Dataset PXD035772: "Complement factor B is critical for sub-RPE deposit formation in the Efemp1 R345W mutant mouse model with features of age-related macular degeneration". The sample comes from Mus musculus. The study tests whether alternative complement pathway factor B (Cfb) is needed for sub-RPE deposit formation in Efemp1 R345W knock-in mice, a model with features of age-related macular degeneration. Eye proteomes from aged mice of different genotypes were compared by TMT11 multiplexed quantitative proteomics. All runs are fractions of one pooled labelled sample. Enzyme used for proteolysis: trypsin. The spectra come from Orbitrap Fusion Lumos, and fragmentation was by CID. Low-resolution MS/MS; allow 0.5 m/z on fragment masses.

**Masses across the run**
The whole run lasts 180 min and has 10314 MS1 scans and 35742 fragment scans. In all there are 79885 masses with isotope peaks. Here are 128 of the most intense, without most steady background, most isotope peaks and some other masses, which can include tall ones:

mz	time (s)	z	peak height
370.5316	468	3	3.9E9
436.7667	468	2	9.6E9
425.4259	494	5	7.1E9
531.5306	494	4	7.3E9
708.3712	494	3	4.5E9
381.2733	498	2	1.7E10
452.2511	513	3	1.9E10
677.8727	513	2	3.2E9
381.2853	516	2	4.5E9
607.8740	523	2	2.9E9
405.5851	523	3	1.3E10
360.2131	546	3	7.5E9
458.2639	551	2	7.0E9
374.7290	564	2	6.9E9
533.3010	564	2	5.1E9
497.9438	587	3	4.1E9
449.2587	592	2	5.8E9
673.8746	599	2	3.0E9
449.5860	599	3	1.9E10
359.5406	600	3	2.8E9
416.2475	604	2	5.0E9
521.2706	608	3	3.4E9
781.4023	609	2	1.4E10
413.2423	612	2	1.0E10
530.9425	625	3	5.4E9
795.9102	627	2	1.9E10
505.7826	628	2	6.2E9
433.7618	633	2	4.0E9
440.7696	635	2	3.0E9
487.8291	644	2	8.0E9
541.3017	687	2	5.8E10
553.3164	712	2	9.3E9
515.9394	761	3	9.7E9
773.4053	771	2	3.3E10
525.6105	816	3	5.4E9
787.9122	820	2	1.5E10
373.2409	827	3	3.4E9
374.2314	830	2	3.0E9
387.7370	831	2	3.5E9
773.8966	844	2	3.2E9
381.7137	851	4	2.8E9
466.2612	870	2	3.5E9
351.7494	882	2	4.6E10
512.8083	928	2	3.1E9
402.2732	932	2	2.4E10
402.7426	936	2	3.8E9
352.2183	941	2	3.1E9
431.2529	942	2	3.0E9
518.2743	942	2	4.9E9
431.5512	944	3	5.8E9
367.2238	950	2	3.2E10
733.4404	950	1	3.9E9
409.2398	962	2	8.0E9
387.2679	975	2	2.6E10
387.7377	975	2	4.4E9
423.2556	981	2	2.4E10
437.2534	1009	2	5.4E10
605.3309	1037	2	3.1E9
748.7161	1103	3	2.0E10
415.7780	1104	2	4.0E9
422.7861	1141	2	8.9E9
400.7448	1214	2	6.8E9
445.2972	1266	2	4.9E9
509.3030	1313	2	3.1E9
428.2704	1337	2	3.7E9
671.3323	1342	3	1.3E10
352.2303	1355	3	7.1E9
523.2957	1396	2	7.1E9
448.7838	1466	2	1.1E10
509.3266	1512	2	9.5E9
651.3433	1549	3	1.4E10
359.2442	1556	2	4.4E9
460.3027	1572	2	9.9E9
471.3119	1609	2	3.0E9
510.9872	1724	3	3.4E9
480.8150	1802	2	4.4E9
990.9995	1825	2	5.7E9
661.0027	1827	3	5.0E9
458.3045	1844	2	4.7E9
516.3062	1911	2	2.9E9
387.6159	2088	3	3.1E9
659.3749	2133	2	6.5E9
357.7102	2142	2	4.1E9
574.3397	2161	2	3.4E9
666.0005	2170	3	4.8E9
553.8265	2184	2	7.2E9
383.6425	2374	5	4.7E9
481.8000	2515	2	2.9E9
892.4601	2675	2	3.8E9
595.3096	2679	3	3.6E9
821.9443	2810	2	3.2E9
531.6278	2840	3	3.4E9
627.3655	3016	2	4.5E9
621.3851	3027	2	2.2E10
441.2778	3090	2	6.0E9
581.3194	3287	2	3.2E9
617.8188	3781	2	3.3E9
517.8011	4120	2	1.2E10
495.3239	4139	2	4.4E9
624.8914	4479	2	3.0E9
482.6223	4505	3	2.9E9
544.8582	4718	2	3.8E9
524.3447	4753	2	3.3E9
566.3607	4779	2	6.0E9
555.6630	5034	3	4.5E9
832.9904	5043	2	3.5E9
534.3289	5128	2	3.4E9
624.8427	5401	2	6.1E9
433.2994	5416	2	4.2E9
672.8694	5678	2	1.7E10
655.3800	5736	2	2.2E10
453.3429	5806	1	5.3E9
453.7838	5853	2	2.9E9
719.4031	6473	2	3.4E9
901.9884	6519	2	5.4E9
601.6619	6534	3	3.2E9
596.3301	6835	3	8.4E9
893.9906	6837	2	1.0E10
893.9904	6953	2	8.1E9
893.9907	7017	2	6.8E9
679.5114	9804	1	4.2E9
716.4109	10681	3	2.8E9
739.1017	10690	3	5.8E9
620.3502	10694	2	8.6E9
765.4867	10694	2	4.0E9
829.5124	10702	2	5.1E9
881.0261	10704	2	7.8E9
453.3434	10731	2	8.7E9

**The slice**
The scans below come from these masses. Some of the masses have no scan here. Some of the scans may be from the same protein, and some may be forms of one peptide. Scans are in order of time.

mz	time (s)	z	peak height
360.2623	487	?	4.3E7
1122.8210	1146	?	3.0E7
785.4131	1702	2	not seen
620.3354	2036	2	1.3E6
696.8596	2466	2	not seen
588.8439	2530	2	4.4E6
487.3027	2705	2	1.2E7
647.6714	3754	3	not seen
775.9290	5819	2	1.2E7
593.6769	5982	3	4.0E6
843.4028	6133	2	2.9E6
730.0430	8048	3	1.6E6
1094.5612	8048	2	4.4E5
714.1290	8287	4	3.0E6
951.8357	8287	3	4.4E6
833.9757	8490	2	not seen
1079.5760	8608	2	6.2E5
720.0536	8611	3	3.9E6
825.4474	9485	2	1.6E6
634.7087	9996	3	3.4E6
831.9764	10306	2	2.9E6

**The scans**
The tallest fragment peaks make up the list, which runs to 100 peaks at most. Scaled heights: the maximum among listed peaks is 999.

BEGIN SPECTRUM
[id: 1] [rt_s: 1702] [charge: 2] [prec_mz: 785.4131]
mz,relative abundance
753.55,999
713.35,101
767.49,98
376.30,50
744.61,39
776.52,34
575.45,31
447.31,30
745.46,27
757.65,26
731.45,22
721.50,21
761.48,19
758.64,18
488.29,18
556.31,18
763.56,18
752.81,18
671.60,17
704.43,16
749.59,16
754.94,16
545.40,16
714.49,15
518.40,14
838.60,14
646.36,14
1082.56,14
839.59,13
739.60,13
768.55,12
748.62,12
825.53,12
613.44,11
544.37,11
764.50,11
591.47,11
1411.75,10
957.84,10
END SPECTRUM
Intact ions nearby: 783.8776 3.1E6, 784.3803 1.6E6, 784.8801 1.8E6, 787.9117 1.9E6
What it could be:
1. [TMT6plex]-EETGVSM[Oxidation]SQK[TMT6plex] 0.90
Source protein: Mitochondrial import inner membrane translocase subunit Tim21 (Timm21, Q8CCM6)
Fragment assignments: 376.30 -> y1, 721.50 -> y4-NH3, 776.52 -> prec-H2O^2+

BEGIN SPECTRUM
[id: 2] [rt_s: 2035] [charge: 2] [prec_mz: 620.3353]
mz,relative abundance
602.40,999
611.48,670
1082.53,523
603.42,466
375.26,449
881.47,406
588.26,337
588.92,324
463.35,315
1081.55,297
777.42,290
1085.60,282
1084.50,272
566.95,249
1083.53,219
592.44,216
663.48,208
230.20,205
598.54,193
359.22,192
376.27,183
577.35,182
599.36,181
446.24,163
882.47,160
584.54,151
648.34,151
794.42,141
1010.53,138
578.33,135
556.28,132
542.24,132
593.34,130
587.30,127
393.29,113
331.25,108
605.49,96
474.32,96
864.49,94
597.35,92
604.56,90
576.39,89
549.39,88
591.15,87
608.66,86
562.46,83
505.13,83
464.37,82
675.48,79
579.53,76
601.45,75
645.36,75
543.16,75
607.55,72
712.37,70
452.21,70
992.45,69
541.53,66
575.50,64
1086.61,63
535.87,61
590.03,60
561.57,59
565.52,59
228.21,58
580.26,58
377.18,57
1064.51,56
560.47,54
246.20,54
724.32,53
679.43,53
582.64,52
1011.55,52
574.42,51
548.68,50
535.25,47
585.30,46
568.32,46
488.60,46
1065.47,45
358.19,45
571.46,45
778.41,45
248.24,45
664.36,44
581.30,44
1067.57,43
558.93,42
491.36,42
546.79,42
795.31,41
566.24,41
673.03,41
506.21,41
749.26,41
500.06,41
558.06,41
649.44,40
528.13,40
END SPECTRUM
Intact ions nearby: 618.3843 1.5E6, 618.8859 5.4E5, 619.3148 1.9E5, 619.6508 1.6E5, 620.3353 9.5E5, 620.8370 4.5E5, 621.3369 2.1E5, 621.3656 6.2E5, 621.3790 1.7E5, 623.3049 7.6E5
What it could be:
1. [TMT6plex]-ESMAESK[TMT6plex] 0.99
Source protein: Protein O-GlcNAcase (Oga, Q9EQQ9)
Fragment assignments: 331.25 -> a1, 359.22 -> b1, 376.27 -> y1, 377.18 -> y1 M+1, 446.24 -> b2, 463.35 -> y2, 464.37 -> y2 M+1, 549.39 -> a3, 574.42 -> y3-H2O, 577.35 -> b3, 592.44 -> y3, 611.48 -> prec-H2O^2+, 645.36 -> y4-H2O, 648.34 -> b4, 649.44 -> b4 M+1, 663.48 -> y4, 664.36 -> y4 M+1, 777.42 -> b5, 778.41 -> b5 M+1, 794.42 -> y5, 795.31 -> y5 M+1, 864.49 -> b6 or y6-NH3, 881.47 -> y6, 882.47 -> y6 M+1

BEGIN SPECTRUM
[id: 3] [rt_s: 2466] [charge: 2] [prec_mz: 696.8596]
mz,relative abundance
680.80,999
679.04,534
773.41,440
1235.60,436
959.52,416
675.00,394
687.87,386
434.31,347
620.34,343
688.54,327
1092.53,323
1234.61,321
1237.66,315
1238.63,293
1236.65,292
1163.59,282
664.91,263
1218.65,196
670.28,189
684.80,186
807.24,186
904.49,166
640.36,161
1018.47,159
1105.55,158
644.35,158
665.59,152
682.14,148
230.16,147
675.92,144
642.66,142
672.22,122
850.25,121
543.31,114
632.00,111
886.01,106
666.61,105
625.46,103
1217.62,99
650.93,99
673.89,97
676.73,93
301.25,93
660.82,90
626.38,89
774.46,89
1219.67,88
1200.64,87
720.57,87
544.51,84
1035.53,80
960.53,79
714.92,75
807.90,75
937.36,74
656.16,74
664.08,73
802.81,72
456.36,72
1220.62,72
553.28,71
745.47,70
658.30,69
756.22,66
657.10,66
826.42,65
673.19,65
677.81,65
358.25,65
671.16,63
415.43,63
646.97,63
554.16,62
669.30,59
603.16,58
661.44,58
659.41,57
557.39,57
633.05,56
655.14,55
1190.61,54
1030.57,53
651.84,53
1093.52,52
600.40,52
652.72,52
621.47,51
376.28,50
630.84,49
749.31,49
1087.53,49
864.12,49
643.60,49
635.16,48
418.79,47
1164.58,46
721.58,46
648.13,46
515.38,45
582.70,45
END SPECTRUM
What it could be:
1. [TMT6plex]-AGGQTEMNSLR 0.99
Source protein: Proline-serine-threonine phosphatase-interacting protein 1 (Pstpip1, P97814)
Fragment assignments: 301.25 -> b1, 515.38 -> a4, 543.31 -> b4, 620.34 -> y5, 621.47 -> y5 M+1, 644.35 -> b5, 687.87 -> prec-H2O^2+, 749.31 -> y6, 773.41 -> b6, 774.46 -> b6 M+1, 904.49 -> b7, 1018.47 -> b8, 1035.53 -> y9, 1087.53 -> b9-H2O, 1092.53 -> y10, 1093.52 -> y10 M+1, 1105.55 -> b9, 1190.61 -> a10, 1200.64 -> b10-H2O, 1218.65 -> b10, 1219.67 -> b10 M+1

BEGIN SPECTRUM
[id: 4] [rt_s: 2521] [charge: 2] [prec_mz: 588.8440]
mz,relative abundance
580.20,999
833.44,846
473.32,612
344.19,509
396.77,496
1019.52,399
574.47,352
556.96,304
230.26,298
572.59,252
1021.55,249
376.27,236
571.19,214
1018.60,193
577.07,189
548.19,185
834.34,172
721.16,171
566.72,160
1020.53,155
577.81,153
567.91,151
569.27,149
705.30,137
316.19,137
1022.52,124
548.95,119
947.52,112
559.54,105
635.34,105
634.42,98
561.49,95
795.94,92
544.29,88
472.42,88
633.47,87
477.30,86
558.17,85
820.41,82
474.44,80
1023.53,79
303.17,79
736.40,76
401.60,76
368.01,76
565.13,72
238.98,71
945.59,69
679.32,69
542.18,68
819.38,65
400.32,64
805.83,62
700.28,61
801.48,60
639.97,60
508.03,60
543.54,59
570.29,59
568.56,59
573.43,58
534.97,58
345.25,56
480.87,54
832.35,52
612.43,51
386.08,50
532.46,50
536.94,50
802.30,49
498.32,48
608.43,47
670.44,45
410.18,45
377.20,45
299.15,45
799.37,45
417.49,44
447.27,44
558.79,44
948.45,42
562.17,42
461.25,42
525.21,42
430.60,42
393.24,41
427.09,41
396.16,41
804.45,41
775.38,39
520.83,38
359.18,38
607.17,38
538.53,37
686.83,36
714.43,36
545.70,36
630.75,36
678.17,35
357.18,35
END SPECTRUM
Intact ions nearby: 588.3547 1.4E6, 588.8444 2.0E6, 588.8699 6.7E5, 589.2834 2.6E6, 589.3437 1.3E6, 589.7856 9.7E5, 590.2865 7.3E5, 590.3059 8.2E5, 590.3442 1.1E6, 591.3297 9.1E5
What it could be:
1. [TMT6plex]-NPGAMTK[TMT6plex] 0.98
Source protein: [F-actin]-monooxygenase MICAL1 (Mical1, Q8VDP3)
Fragment assignments: 316.19 -> a1, 344.19 -> b1, 359.18 -> y1-NH3, 376.27 -> y1, 377.20 -> y1 M+1, 477.30 -> y2, 498.32 -> b3, 569.27 -> b4, 570.29 -> b4 M+1, 580.20 -> prec-H2O^2+, 608.43 -> y3, 679.32 -> y4, 700.28 -> b5, 736.40 -> y5, 801.48 -> b6, 833.44 -> y6, 834.34 -> y6 M+1

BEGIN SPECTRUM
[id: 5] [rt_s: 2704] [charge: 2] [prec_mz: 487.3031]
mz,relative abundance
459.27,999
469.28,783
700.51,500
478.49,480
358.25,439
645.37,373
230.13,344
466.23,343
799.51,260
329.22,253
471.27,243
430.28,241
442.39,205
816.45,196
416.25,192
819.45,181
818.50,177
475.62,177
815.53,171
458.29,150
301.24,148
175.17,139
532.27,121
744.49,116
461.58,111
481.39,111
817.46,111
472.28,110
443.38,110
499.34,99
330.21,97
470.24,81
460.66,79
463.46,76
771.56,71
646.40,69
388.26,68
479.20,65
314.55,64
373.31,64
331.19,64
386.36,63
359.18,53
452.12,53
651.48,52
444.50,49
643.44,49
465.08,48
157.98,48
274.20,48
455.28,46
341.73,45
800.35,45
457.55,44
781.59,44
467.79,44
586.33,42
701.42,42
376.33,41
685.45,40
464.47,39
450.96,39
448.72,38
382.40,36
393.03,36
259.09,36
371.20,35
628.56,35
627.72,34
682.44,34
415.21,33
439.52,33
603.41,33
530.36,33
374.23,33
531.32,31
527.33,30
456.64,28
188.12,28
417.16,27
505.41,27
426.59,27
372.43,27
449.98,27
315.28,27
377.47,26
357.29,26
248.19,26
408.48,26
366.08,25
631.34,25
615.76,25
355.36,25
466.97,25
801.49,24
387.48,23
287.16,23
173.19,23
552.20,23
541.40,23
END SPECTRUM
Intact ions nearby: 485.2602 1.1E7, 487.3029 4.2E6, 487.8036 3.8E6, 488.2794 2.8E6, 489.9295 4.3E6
What it could be:
1. [TMT6plex]-VLGSNVR 0.98
Source protein: Guanylate cyclase soluble subunit beta-1 (Gucy1b1, O54865)
Fragment assignments: 175.17 -> y1, 274.20 -> y2, 301.24 -> a1, 329.22 -> b1, 371.20 -> y3-NH3, 388.26 -> y3, 442.39 -> b2, 458.29 -> y4-NH3, 471.27 -> a3, 478.49 -> prec-H2O^2+, 481.39 -> b3-H2O, 499.34 -> b3, 532.27 -> y5, 586.33 -> b4, 645.37 -> y6, 646.40 -> y6 M+1, 682.44 -> b5-H2O, 700.51 -> b5, 701.42 -> b5 M+1, 781.59 -> b6-H2O, 799.51 -> b6, 800.35 -> b6 M+1

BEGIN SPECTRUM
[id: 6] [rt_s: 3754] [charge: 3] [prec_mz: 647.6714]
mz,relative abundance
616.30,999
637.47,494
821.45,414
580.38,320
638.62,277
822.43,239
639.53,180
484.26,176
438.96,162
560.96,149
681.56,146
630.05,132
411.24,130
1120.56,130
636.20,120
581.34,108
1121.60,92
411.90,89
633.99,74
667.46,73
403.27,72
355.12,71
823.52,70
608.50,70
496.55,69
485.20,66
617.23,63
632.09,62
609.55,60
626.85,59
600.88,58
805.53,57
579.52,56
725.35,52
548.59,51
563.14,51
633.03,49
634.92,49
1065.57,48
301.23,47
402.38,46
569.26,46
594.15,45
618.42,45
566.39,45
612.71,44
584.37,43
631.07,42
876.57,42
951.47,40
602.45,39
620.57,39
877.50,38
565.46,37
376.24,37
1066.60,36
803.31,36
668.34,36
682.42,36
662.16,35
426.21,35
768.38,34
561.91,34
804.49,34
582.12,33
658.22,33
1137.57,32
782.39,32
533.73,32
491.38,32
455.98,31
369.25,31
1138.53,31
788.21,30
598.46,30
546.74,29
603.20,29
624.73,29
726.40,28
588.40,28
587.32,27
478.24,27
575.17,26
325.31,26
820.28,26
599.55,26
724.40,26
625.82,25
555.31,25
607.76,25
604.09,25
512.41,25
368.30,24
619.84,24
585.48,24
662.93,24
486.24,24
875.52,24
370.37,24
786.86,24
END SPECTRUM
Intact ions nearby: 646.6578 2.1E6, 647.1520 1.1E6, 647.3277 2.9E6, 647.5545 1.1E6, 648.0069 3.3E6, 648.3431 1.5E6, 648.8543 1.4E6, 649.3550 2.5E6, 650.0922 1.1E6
What it could be:
1. [TMT6plex]-APPAAPAADEPGSPGGPPR 0.99
Source protein: Isoform 2 of NHS-like protein 3 (Nhsl3, A2A7S8-2)
Fragment assignments: 301.23 -> b1, 369.25 -> y3, 411.24 -> y9^2+, 426.21 -> y4, 438.96 -> b8^2+, 560.96 -> b10^2+, 566.39 -> b4, 580.38 -> y6, 581.34 -> y6 M+1, 637.47 -> b5, 667.46 -> y7, 668.34 -> y7 M+1, 681.56 -> b13^2+, 724.40 -> y8, 805.53 -> b7, 821.45 -> y9, 822.43 -> y9 M+1, 876.57 -> b8, 1065.57 -> y11, 1066.60 -> y11 M+1, 1120.56 -> b10, 1121.60 -> b10 M+1

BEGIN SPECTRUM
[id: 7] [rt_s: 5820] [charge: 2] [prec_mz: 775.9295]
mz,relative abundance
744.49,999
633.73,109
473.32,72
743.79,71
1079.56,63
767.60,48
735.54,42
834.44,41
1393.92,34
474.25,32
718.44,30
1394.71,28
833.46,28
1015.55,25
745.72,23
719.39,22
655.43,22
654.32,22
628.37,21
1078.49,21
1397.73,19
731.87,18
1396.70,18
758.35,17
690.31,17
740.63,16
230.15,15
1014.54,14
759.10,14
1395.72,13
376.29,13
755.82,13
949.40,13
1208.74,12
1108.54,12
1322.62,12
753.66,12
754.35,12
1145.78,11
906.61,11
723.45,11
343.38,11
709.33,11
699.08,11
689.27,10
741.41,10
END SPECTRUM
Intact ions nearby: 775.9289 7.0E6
What it could be:
1. [TMT6plex]-LM[Oxidation]LDSGSEPK[TMT6plex] 0.90
Source protein: Alpha-1B-glycoprotein (A1bg, Q19LI2)
Fragment assignments: 473.32 -> y2, 718.44 -> b4, 833.46 -> y6, 834.44 -> a6, 1078.49 -> b8

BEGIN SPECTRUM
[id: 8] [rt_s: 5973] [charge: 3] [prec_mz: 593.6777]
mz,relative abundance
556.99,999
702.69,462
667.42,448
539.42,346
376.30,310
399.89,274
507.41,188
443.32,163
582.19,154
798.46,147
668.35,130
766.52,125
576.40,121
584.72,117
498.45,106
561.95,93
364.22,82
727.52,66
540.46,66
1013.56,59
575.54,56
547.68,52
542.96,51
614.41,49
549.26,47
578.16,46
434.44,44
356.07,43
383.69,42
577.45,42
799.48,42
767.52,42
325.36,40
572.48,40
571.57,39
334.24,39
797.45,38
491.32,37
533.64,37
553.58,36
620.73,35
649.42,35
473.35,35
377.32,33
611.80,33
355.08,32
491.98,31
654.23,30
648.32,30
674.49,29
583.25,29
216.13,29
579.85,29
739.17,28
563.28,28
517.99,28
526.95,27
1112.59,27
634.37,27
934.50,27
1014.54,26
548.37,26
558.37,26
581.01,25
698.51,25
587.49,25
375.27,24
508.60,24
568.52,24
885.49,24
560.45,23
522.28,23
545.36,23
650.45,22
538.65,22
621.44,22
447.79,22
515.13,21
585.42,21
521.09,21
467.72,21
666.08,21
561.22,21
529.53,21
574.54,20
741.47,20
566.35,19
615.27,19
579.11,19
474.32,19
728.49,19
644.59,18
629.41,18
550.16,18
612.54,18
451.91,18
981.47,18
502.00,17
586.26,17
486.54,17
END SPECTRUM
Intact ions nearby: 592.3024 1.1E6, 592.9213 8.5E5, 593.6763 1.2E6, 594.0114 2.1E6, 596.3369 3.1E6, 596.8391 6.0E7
What it could be:
1. [TMT6plex]-AANQLASQVQYK[TMT6plex] 0.99
Source protein: Nebulin-related-anchoring protein (Nrap, Q80XB4)
Fragment assignments: 364.22 -> b5^2+, 376.30 -> y1, 377.32 -> y1 M+1, 399.89 -> b6^2+, 443.32 -> b7^2+, 491.32 -> y6^2+, 498.45 -> b8-H2O^2+, 507.41 -> b8^2+, 526.95 -> y7^2+, 539.42 -> y2, 540.46 -> y2 M+1, 556.99 -> b9^2+, 614.41 -> b4, 615.27 -> b4 M+1, 649.42 -> y3-H2O, 667.42 -> y3, 668.35 -> y3 M+1, 702.69 -> b11^2+, 727.52 -> b5, 728.49 -> b5 M+1, 766.52 -> y4, 767.52 -> y4 M+1, 798.46 -> b6, 799.48 -> b6 M+1, 885.49 -> b7, 1013.56 -> b8, 1014.54 -> b8 M+1, 1112.59 -> b9

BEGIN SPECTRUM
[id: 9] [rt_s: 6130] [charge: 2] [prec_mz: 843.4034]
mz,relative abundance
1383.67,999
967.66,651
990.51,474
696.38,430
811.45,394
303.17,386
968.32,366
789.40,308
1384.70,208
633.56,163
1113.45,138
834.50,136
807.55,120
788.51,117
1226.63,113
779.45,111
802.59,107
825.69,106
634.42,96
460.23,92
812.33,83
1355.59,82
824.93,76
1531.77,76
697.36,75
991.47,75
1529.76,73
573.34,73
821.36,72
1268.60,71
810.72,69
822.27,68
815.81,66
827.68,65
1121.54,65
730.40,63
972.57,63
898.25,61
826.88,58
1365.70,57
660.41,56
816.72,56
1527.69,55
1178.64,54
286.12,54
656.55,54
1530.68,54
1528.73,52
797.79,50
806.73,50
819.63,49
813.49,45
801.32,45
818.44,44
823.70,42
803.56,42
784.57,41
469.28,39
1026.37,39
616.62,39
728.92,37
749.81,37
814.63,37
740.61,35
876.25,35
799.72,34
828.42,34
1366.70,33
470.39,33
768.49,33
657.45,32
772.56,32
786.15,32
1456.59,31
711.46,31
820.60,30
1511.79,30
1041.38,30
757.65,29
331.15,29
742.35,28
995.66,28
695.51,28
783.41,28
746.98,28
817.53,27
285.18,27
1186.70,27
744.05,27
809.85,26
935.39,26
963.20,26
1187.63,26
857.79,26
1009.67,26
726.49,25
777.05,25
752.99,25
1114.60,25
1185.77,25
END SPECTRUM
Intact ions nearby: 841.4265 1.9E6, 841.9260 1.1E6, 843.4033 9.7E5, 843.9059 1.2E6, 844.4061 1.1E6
What it could be:
1. [TMT6plex]-TELSQSDMFDQR 0.99
Source protein: Eukaryotic peptide chain release factor subunit 1 (Etf1, Q8BWY3)
Fragment assignments: 285.18 -> y2-H2O, 303.17 -> y2, 331.15 -> b1, 460.23 -> b2, 573.34 -> b3, 660.41 -> b4, 696.38 -> y5, 697.36 -> y5 M+1, 788.51 -> b5, 811.45 -> y6, 812.33 -> y6 M+1, 834.50 -> prec-H2O^2+, 972.57 -> b7-H2O, 990.51 -> b7, 991.47 -> b7 M+1, 1026.37 -> y8, 1113.45 -> y9, 1114.60 -> y9 M+1, 1121.54 -> b8, 1226.63 -> y10, 1268.60 -> b9, 1355.59 -> y11, 1365.70 -> b10-H2O, 1383.67 -> b10, 1384.70 -> b10 M+1, 1511.79 -> b11

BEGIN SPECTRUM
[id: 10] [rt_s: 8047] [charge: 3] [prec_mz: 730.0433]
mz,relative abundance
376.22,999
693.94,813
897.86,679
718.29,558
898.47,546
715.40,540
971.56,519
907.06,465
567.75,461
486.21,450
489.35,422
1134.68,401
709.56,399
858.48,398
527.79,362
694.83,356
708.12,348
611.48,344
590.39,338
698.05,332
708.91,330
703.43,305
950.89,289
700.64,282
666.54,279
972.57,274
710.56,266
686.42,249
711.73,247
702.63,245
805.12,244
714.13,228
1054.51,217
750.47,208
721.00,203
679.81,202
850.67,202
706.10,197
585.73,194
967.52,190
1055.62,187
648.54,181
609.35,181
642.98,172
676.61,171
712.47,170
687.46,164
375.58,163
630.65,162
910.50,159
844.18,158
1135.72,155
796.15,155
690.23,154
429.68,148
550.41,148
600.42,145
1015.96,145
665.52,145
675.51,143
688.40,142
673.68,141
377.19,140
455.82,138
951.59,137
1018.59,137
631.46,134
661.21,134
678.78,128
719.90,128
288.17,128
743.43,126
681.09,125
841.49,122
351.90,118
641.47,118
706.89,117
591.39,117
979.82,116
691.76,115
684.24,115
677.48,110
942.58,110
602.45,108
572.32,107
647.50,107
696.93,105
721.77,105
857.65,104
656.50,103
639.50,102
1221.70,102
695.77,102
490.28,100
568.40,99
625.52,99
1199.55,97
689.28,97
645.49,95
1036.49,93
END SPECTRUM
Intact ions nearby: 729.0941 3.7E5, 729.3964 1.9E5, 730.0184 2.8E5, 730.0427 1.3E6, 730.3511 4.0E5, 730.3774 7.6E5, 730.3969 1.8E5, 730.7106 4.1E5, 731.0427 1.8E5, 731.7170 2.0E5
What it could be:
1. [TMT6plex]-ASLNGADIYSGC[Carbamidomethyl]C[Carbamidomethyl]TLK[TMT6plex] 0.99
Source protein: Heterogeneous nuclear ribonucleoprotein L (Hnrnpl, Q8R081)
Fragment assignments: 376.22 -> y1, 377.19 -> y1 M+1, 486.21 -> b8^2+, 489.35 -> y2, 490.28 -> y2 M+1, 527.79 -> y7^2+, 567.75 -> b9^2+, 590.39 -> y3, 591.39 -> y3 M+1, 609.35 -> y8^2+, 611.48 -> b10^2+, 719.90 -> b12^2+, 743.43 -> b6, 750.47 -> y4, 850.67 -> b14^2+, 858.48 -> b7, 907.06 -> b15^2+, 910.50 -> y5, 967.52 -> y6, 971.56 -> b8, 972.57 -> b8 M+1, 1036.49 -> y7-H2O, 1054.51 -> y7, 1134.68 -> b9, 1135.72 -> b9 M+1, 1221.70 -> b10

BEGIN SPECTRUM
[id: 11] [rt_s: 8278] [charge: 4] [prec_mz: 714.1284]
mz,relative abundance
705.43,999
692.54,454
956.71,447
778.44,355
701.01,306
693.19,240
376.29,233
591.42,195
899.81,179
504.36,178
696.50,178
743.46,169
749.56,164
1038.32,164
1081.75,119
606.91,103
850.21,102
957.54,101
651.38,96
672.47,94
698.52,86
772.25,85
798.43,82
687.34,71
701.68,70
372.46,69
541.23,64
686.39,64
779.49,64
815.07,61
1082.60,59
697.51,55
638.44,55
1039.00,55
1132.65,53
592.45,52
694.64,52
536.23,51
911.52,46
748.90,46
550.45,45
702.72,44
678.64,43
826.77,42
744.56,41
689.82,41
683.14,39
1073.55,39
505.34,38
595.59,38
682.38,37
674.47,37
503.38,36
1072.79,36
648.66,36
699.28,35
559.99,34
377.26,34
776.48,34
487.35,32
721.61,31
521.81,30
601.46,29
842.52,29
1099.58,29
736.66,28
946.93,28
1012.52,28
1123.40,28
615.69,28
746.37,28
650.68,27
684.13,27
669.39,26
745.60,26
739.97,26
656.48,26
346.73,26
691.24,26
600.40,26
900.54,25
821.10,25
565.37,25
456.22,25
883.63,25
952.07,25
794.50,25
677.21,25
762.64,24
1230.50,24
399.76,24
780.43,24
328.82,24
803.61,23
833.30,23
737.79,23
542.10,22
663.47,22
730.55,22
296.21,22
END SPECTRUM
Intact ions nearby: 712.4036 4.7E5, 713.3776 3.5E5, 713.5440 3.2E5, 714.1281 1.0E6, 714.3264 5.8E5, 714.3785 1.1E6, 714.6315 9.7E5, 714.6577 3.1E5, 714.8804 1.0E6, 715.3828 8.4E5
What it could be:
1. [TMT6plex]-AADNQIYIAGHPAFVNYSTSQK[TMT6plex] 0.99
Source protein: Heterogeneous nuclear ribonucleoprotein L (Hnrnpl, Q8R081)
Fragment assignments: 376.29 -> y1, 377.26 -> y1 M+1, 504.36 -> y2, 505.34 -> y2 M+1, 591.42 -> y3, 592.45 -> y3 M+1, 601.46 -> b4, 692.54 -> y4 or b11^2+, 842.52 -> b6, 850.21 -> b14^2+, 899.81 -> b15^2+, 956.71 -> b16^2+, 1038.32 -> b17^2+, 1081.75 -> b18^2+

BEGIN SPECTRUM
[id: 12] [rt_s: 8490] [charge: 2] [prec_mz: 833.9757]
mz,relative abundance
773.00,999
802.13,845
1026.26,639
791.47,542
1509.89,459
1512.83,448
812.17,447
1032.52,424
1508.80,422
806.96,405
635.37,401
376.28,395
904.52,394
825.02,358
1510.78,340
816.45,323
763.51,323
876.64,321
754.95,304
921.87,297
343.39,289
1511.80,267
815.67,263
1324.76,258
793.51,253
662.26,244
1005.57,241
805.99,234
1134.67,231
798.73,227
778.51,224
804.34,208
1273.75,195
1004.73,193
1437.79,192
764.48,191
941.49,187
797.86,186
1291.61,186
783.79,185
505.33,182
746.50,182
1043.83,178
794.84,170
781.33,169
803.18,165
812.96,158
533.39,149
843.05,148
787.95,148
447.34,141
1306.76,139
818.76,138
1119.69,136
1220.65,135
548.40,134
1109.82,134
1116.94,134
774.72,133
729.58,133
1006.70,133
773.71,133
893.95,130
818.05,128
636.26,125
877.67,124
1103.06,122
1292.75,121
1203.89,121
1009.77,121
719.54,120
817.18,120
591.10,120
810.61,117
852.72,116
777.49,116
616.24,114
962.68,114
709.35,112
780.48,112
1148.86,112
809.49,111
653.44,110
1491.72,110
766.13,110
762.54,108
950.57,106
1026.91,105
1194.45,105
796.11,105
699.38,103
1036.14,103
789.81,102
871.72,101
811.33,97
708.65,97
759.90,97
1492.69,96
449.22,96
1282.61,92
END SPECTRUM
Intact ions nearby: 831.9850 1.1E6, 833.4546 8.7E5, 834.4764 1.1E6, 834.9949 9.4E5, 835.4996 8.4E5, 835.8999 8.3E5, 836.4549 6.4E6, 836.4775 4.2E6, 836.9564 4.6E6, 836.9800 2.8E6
What it could be:
1. [TMT6plex]-LW[Trp->Kynurenin]EELQSTAK[TMT6plex] 0.90
Source protein: Spectrin beta chain, erythrocytic (Sptb, P15508)
Fragment assignments: 343.39 -> b1, 376.28 -> y1, 447.34 -> y2, 505.33 -> a2, 533.39 -> b2, 548.40 -> y3, 635.37 -> y4, 636.26 -> y4 M+1, 746.50 -> y5-NH3, 763.51 -> y5, 764.48 -> y5 M+1, 791.47 -> b4, 825.02 -> prec-H2O^2+, 876.64 -> y6, 877.67 -> y6 M+1, 904.52 -> b5, 1005.57 -> y7, 1006.70 -> y7 M+1, 1032.52 -> b6, 1119.69 -> b7, 1134.67 -> y8, 1220.65 -> b8, 1273.75 -> b9-H2O, 1306.76 -> y9-H2O, 1324.76 -> y9

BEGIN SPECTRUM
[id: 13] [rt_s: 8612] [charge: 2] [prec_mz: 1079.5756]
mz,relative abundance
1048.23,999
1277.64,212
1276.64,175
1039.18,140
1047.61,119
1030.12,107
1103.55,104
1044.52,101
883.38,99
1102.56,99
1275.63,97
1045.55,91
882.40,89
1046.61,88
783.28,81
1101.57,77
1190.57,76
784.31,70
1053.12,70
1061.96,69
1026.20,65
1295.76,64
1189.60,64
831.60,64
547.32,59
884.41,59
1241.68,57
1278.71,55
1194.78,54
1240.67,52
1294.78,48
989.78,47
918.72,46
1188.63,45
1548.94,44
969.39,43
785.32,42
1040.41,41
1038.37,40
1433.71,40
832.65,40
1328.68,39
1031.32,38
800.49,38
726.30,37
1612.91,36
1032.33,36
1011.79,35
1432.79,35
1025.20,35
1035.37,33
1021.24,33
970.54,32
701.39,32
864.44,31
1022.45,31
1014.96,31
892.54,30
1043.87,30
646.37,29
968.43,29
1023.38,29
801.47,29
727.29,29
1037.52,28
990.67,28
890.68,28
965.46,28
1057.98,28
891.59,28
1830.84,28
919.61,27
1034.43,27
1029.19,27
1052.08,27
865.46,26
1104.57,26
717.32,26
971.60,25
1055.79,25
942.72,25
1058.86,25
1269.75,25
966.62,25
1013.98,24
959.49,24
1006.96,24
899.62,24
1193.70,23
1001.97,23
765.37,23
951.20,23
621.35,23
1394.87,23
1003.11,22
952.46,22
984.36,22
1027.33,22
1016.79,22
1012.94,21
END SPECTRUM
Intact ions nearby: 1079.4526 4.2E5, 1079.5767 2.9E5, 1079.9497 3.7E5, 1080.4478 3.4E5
What it could be:
1. [TMT6plex]-TTDM[Oxidation]AVTGFASPLSTGK[TMT6plex] 0.90
Source protein: Collagen alpha-1(XV) chain (Col15a1, O35206)
Fragment assignments: 547.32 -> b3, 621.35 -> y4, 765.37 -> b5, 831.60 -> y6, 832.65 -> y6 M+1, 864.44 -> b6, 918.72 -> y7, 919.61 -> y7 M+1, 965.46 -> b7, 1193.70 -> y10, 1240.67 -> b10, 1276.64 -> y11-H2O, 1277.64 -> y11-NH3, 1278.71 -> y11-NH3 M+1, 1294.78 -> y11

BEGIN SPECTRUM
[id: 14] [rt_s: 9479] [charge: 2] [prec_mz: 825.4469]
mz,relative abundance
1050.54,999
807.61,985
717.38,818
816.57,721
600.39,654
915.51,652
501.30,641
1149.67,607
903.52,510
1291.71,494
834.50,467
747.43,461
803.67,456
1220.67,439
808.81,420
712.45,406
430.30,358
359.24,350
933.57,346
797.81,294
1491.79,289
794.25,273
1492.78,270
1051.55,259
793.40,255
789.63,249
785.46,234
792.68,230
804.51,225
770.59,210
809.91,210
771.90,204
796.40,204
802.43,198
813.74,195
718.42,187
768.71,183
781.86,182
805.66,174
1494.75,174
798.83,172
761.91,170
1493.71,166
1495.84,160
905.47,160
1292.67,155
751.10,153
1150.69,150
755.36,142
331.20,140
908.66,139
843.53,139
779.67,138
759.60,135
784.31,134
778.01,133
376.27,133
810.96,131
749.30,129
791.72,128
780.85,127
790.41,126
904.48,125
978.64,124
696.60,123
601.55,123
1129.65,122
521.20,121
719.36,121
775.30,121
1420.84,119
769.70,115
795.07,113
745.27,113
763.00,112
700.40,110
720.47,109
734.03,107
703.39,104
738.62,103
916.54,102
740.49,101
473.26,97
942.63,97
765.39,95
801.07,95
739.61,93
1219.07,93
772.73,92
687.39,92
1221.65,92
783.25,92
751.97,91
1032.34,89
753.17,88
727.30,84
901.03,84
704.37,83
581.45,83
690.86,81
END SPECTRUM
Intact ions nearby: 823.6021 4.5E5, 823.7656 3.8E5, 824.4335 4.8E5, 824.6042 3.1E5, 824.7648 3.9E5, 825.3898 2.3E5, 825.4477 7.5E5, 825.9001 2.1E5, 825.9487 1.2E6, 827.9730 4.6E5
What it could be:
1. [TMT6plex]-EAAVFSVPVMTNR 0.99
Source protein: Collagen alpha-1(XV) chain (Col15a1, O35206)
Fragment assignments: 331.20 -> a1, 359.24 -> b1, 430.30 -> b2, 473.26 -> a3, 501.30 -> b3, 521.20 -> y4, 600.39 -> b4, 601.55 -> b4 M+1, 700.40 -> y6-NH3, 717.38 -> y6, 718.42 -> y6 M+1, 747.43 -> b5, 834.50 -> b6, 903.52 -> y8, 904.48 -> y8 M+1, 915.51 -> b7-H2O, 916.54 -> b7-H2O M+1, 933.57 -> b7, 1050.54 -> y9, 1051.55 -> y9 M+1, 1129.65 -> b9, 1149.67 -> y10, 1150.69 -> y10 M+1, 1220.67 -> y11, 1221.65 -> y11 M+1, 1291.71 -> y12, 1292.67 -> y12 M+1

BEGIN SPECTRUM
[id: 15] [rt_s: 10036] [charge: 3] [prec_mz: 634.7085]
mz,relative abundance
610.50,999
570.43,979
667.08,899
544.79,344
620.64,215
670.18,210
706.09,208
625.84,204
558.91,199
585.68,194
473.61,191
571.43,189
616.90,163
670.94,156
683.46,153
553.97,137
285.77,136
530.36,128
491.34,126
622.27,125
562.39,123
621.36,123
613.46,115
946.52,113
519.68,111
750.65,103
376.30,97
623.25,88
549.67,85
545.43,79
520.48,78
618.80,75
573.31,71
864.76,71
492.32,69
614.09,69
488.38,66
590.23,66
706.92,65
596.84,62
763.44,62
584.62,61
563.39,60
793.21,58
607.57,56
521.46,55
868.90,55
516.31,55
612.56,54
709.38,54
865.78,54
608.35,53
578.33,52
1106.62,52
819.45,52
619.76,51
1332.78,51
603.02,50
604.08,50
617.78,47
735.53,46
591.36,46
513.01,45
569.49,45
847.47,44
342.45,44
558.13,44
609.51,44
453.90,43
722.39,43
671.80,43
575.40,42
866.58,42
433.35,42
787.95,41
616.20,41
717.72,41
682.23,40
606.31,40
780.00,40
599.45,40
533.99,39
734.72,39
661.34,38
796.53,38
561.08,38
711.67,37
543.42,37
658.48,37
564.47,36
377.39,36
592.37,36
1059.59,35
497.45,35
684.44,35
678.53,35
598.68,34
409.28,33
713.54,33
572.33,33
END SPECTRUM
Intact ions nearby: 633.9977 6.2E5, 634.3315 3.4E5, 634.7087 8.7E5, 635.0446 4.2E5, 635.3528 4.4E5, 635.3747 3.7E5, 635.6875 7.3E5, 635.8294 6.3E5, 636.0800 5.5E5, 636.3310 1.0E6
What it could be:
1. [TMT6plex]-GNGTSM[Oxidation]ISLIIPPK[TMT6plex] 0.99
Source protein: Eukaryotic peptide chain release factor subunit 1 (Etf1, Q8BWY3)
Fragment assignments: 285.77 -> y3^2+, 376.30 -> y1, 544.79 -> b9-H2O^2+, 553.97 -> b9^2+, 570.43 -> y3, 571.43 -> y3 M+1, 610.50 -> b10^2+, 667.08 -> b11^2+, 683.46 -> y4, 684.44 -> y4 M+1, 796.53 -> y5, 1106.62 -> b9, 1332.78 -> b11

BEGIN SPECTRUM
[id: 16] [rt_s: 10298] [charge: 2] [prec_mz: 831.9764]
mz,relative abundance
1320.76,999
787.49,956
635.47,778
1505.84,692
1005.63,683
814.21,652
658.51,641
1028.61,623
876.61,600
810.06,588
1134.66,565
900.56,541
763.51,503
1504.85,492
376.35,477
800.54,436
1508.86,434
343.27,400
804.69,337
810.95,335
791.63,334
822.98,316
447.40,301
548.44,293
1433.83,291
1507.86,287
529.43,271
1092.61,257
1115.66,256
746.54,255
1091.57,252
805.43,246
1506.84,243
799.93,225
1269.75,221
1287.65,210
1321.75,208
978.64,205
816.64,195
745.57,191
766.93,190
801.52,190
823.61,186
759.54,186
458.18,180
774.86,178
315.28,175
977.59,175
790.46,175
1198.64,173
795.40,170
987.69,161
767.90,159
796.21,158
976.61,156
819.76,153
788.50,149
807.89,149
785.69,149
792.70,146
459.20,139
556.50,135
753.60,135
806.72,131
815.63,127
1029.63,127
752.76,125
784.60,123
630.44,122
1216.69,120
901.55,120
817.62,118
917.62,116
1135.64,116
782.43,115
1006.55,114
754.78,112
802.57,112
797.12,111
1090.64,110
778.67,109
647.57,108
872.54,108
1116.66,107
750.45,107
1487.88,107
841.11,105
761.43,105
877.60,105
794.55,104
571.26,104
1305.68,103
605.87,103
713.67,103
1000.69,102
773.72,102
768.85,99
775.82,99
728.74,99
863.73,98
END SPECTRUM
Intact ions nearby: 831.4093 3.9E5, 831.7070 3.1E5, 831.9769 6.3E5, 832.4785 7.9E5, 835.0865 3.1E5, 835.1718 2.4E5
Relative to scan 12, this peptide measures about 4.00 Da lighter. Recurring here: scan 12's y1, y2, y3, y4, y5, y6, y7 and y8. Moved by the same mass: that scan's b2 to 529.43, b4 to 787.49, b5 to 900.56, b6 to 1028.61, b7 to 1115.66.
What it could be:
1. [TMT6plex]-LWEELQSTAK[TMT6plex] 0.99
Source protein: Spectrin beta chain, erythrocytic (Sptb, P15508)
Fragment assignments: 315.28 -> a1, 343.27 -> b1, 376.35 -> y1, 447.40 -> y2, 529.43 -> b2, 548.44 -> y3, 630.44 -> a3, 635.47 -> y4, 658.51 -> b3, 759.54 -> a4, 763.51 -> y5, 787.49 -> b4, 788.50 -> b4 M+1, 822.98 -> prec-H2O^2+, 876.61 -> y6, 877.60 -> y6 M+1, 900.56 -> b5, 901.55 -> b5 M+1, 1005.63 -> y7, 1006.55 -> y7 M+1, 1028.61 -> b6, 1029.63 -> b6 M+1, 1115.66 -> b7, 1134.66 -> y8, 1135.64 -> y8 M+1, 1198.64 -> b8-H2O, 1216.69 -> b8, 1269.75 -> b9-H2O, 1287.65 -> b9, 1320.76 -> y9, 1321.75 -> y9 M+1

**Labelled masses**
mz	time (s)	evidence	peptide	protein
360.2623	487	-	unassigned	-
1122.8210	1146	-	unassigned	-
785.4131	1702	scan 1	[TMT6plex]-EETGVSM[Oxidation]SQK[TMT6plex]	Timm21
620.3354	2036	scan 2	[TMT6plex]-ESMAESK[TMT6plex]	Oga
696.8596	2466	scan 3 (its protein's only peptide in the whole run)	[TMT6plex]-AGGQTEMNSLR	Pstpip1 (rests on one peptide)
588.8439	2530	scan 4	[TMT6plex]-NPGAMTK[TMT6plex]	Mical1
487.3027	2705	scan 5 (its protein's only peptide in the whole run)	[TMT6plex]-VLGSNVR	Gucy1b1 (rests on one peptide)
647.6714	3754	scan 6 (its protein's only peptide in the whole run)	[TMT6plex]-APPAAPAADEPGSPGGPPR	Nhsl3 (rests on one peptide)
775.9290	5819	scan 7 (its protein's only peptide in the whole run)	[TMT6plex]-LM[Oxidation]LDSGSEPK[TMT6plex]	A1bg (rests on one peptide)
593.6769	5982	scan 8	[TMT6plex]-AANQLASQVQYK[TMT6plex]	Nrap
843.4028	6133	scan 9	[TMT6plex]-TELSQSDMFDQR	Etf1
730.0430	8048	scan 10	[TMT6plex]-ASLNGADIYSGC[Carbamidomethyl]C[Carbamidomethyl]TLK[TMT6plex]	Hnrnpl
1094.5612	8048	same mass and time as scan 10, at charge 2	[TMT6plex]-ASLNGADIYSGC[Carbamidomethyl]C[Carbamidomethyl]TLK[TMT6plex]	Hnrnpl
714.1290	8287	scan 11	[TMT6plex]-AADNQIYIAGHPAFVNYSTSQK[TMT6plex]	Hnrnpl
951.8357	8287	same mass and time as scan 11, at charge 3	[TMT6plex]-AADNQIYIAGHPAFVNYSTSQK[TMT6plex]	Hnrnpl
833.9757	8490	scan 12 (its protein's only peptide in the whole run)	[TMT6plex]-LW[Trp->Kynurenin]EELQSTAK[TMT6plex]	Sptb (rests on one peptide)
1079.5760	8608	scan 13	[TMT6plex]-TTDM[Oxidation]AVTGFASPLSTGK[TMT6plex]	Col15a1
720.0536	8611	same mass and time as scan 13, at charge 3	[TMT6plex]-TTDM[Oxidation]AVTGFASPLSTGK[TMT6plex]	Col15a1
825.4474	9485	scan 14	[TMT6plex]-EAAVFSVPVMTNR	Col15a1
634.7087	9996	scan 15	[TMT6plex]-GNGTSM[Oxidation]ISLIIPPK[TMT6plex]	Etf1
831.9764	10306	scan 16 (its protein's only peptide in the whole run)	[TMT6plex]-LWEELQSTAK[TMT6plex]	Sptb (rests on one peptide)

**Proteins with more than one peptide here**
- Scans 9 and 15: 2 peptides of Eukaryotic peptide chain release factor subunit 1 (Etf1, Q8BWY3). These scans cover residues 29-42 and 234-245 of its 437 residues.
- Scans 10 and 11: 2 peptides of Heterogeneous nuclear ribonucleoprotein L (Hnrnpl, Q8R081). These scans cover residues 154-175 and 246-261 of its 586 residues.
- Scans 13 and 14: 2 peptides of Collagen alpha-1(XV) chain (Col15a1, O35206). These scans cover residues 148-160 and 1323-1339 of its 1367 residues.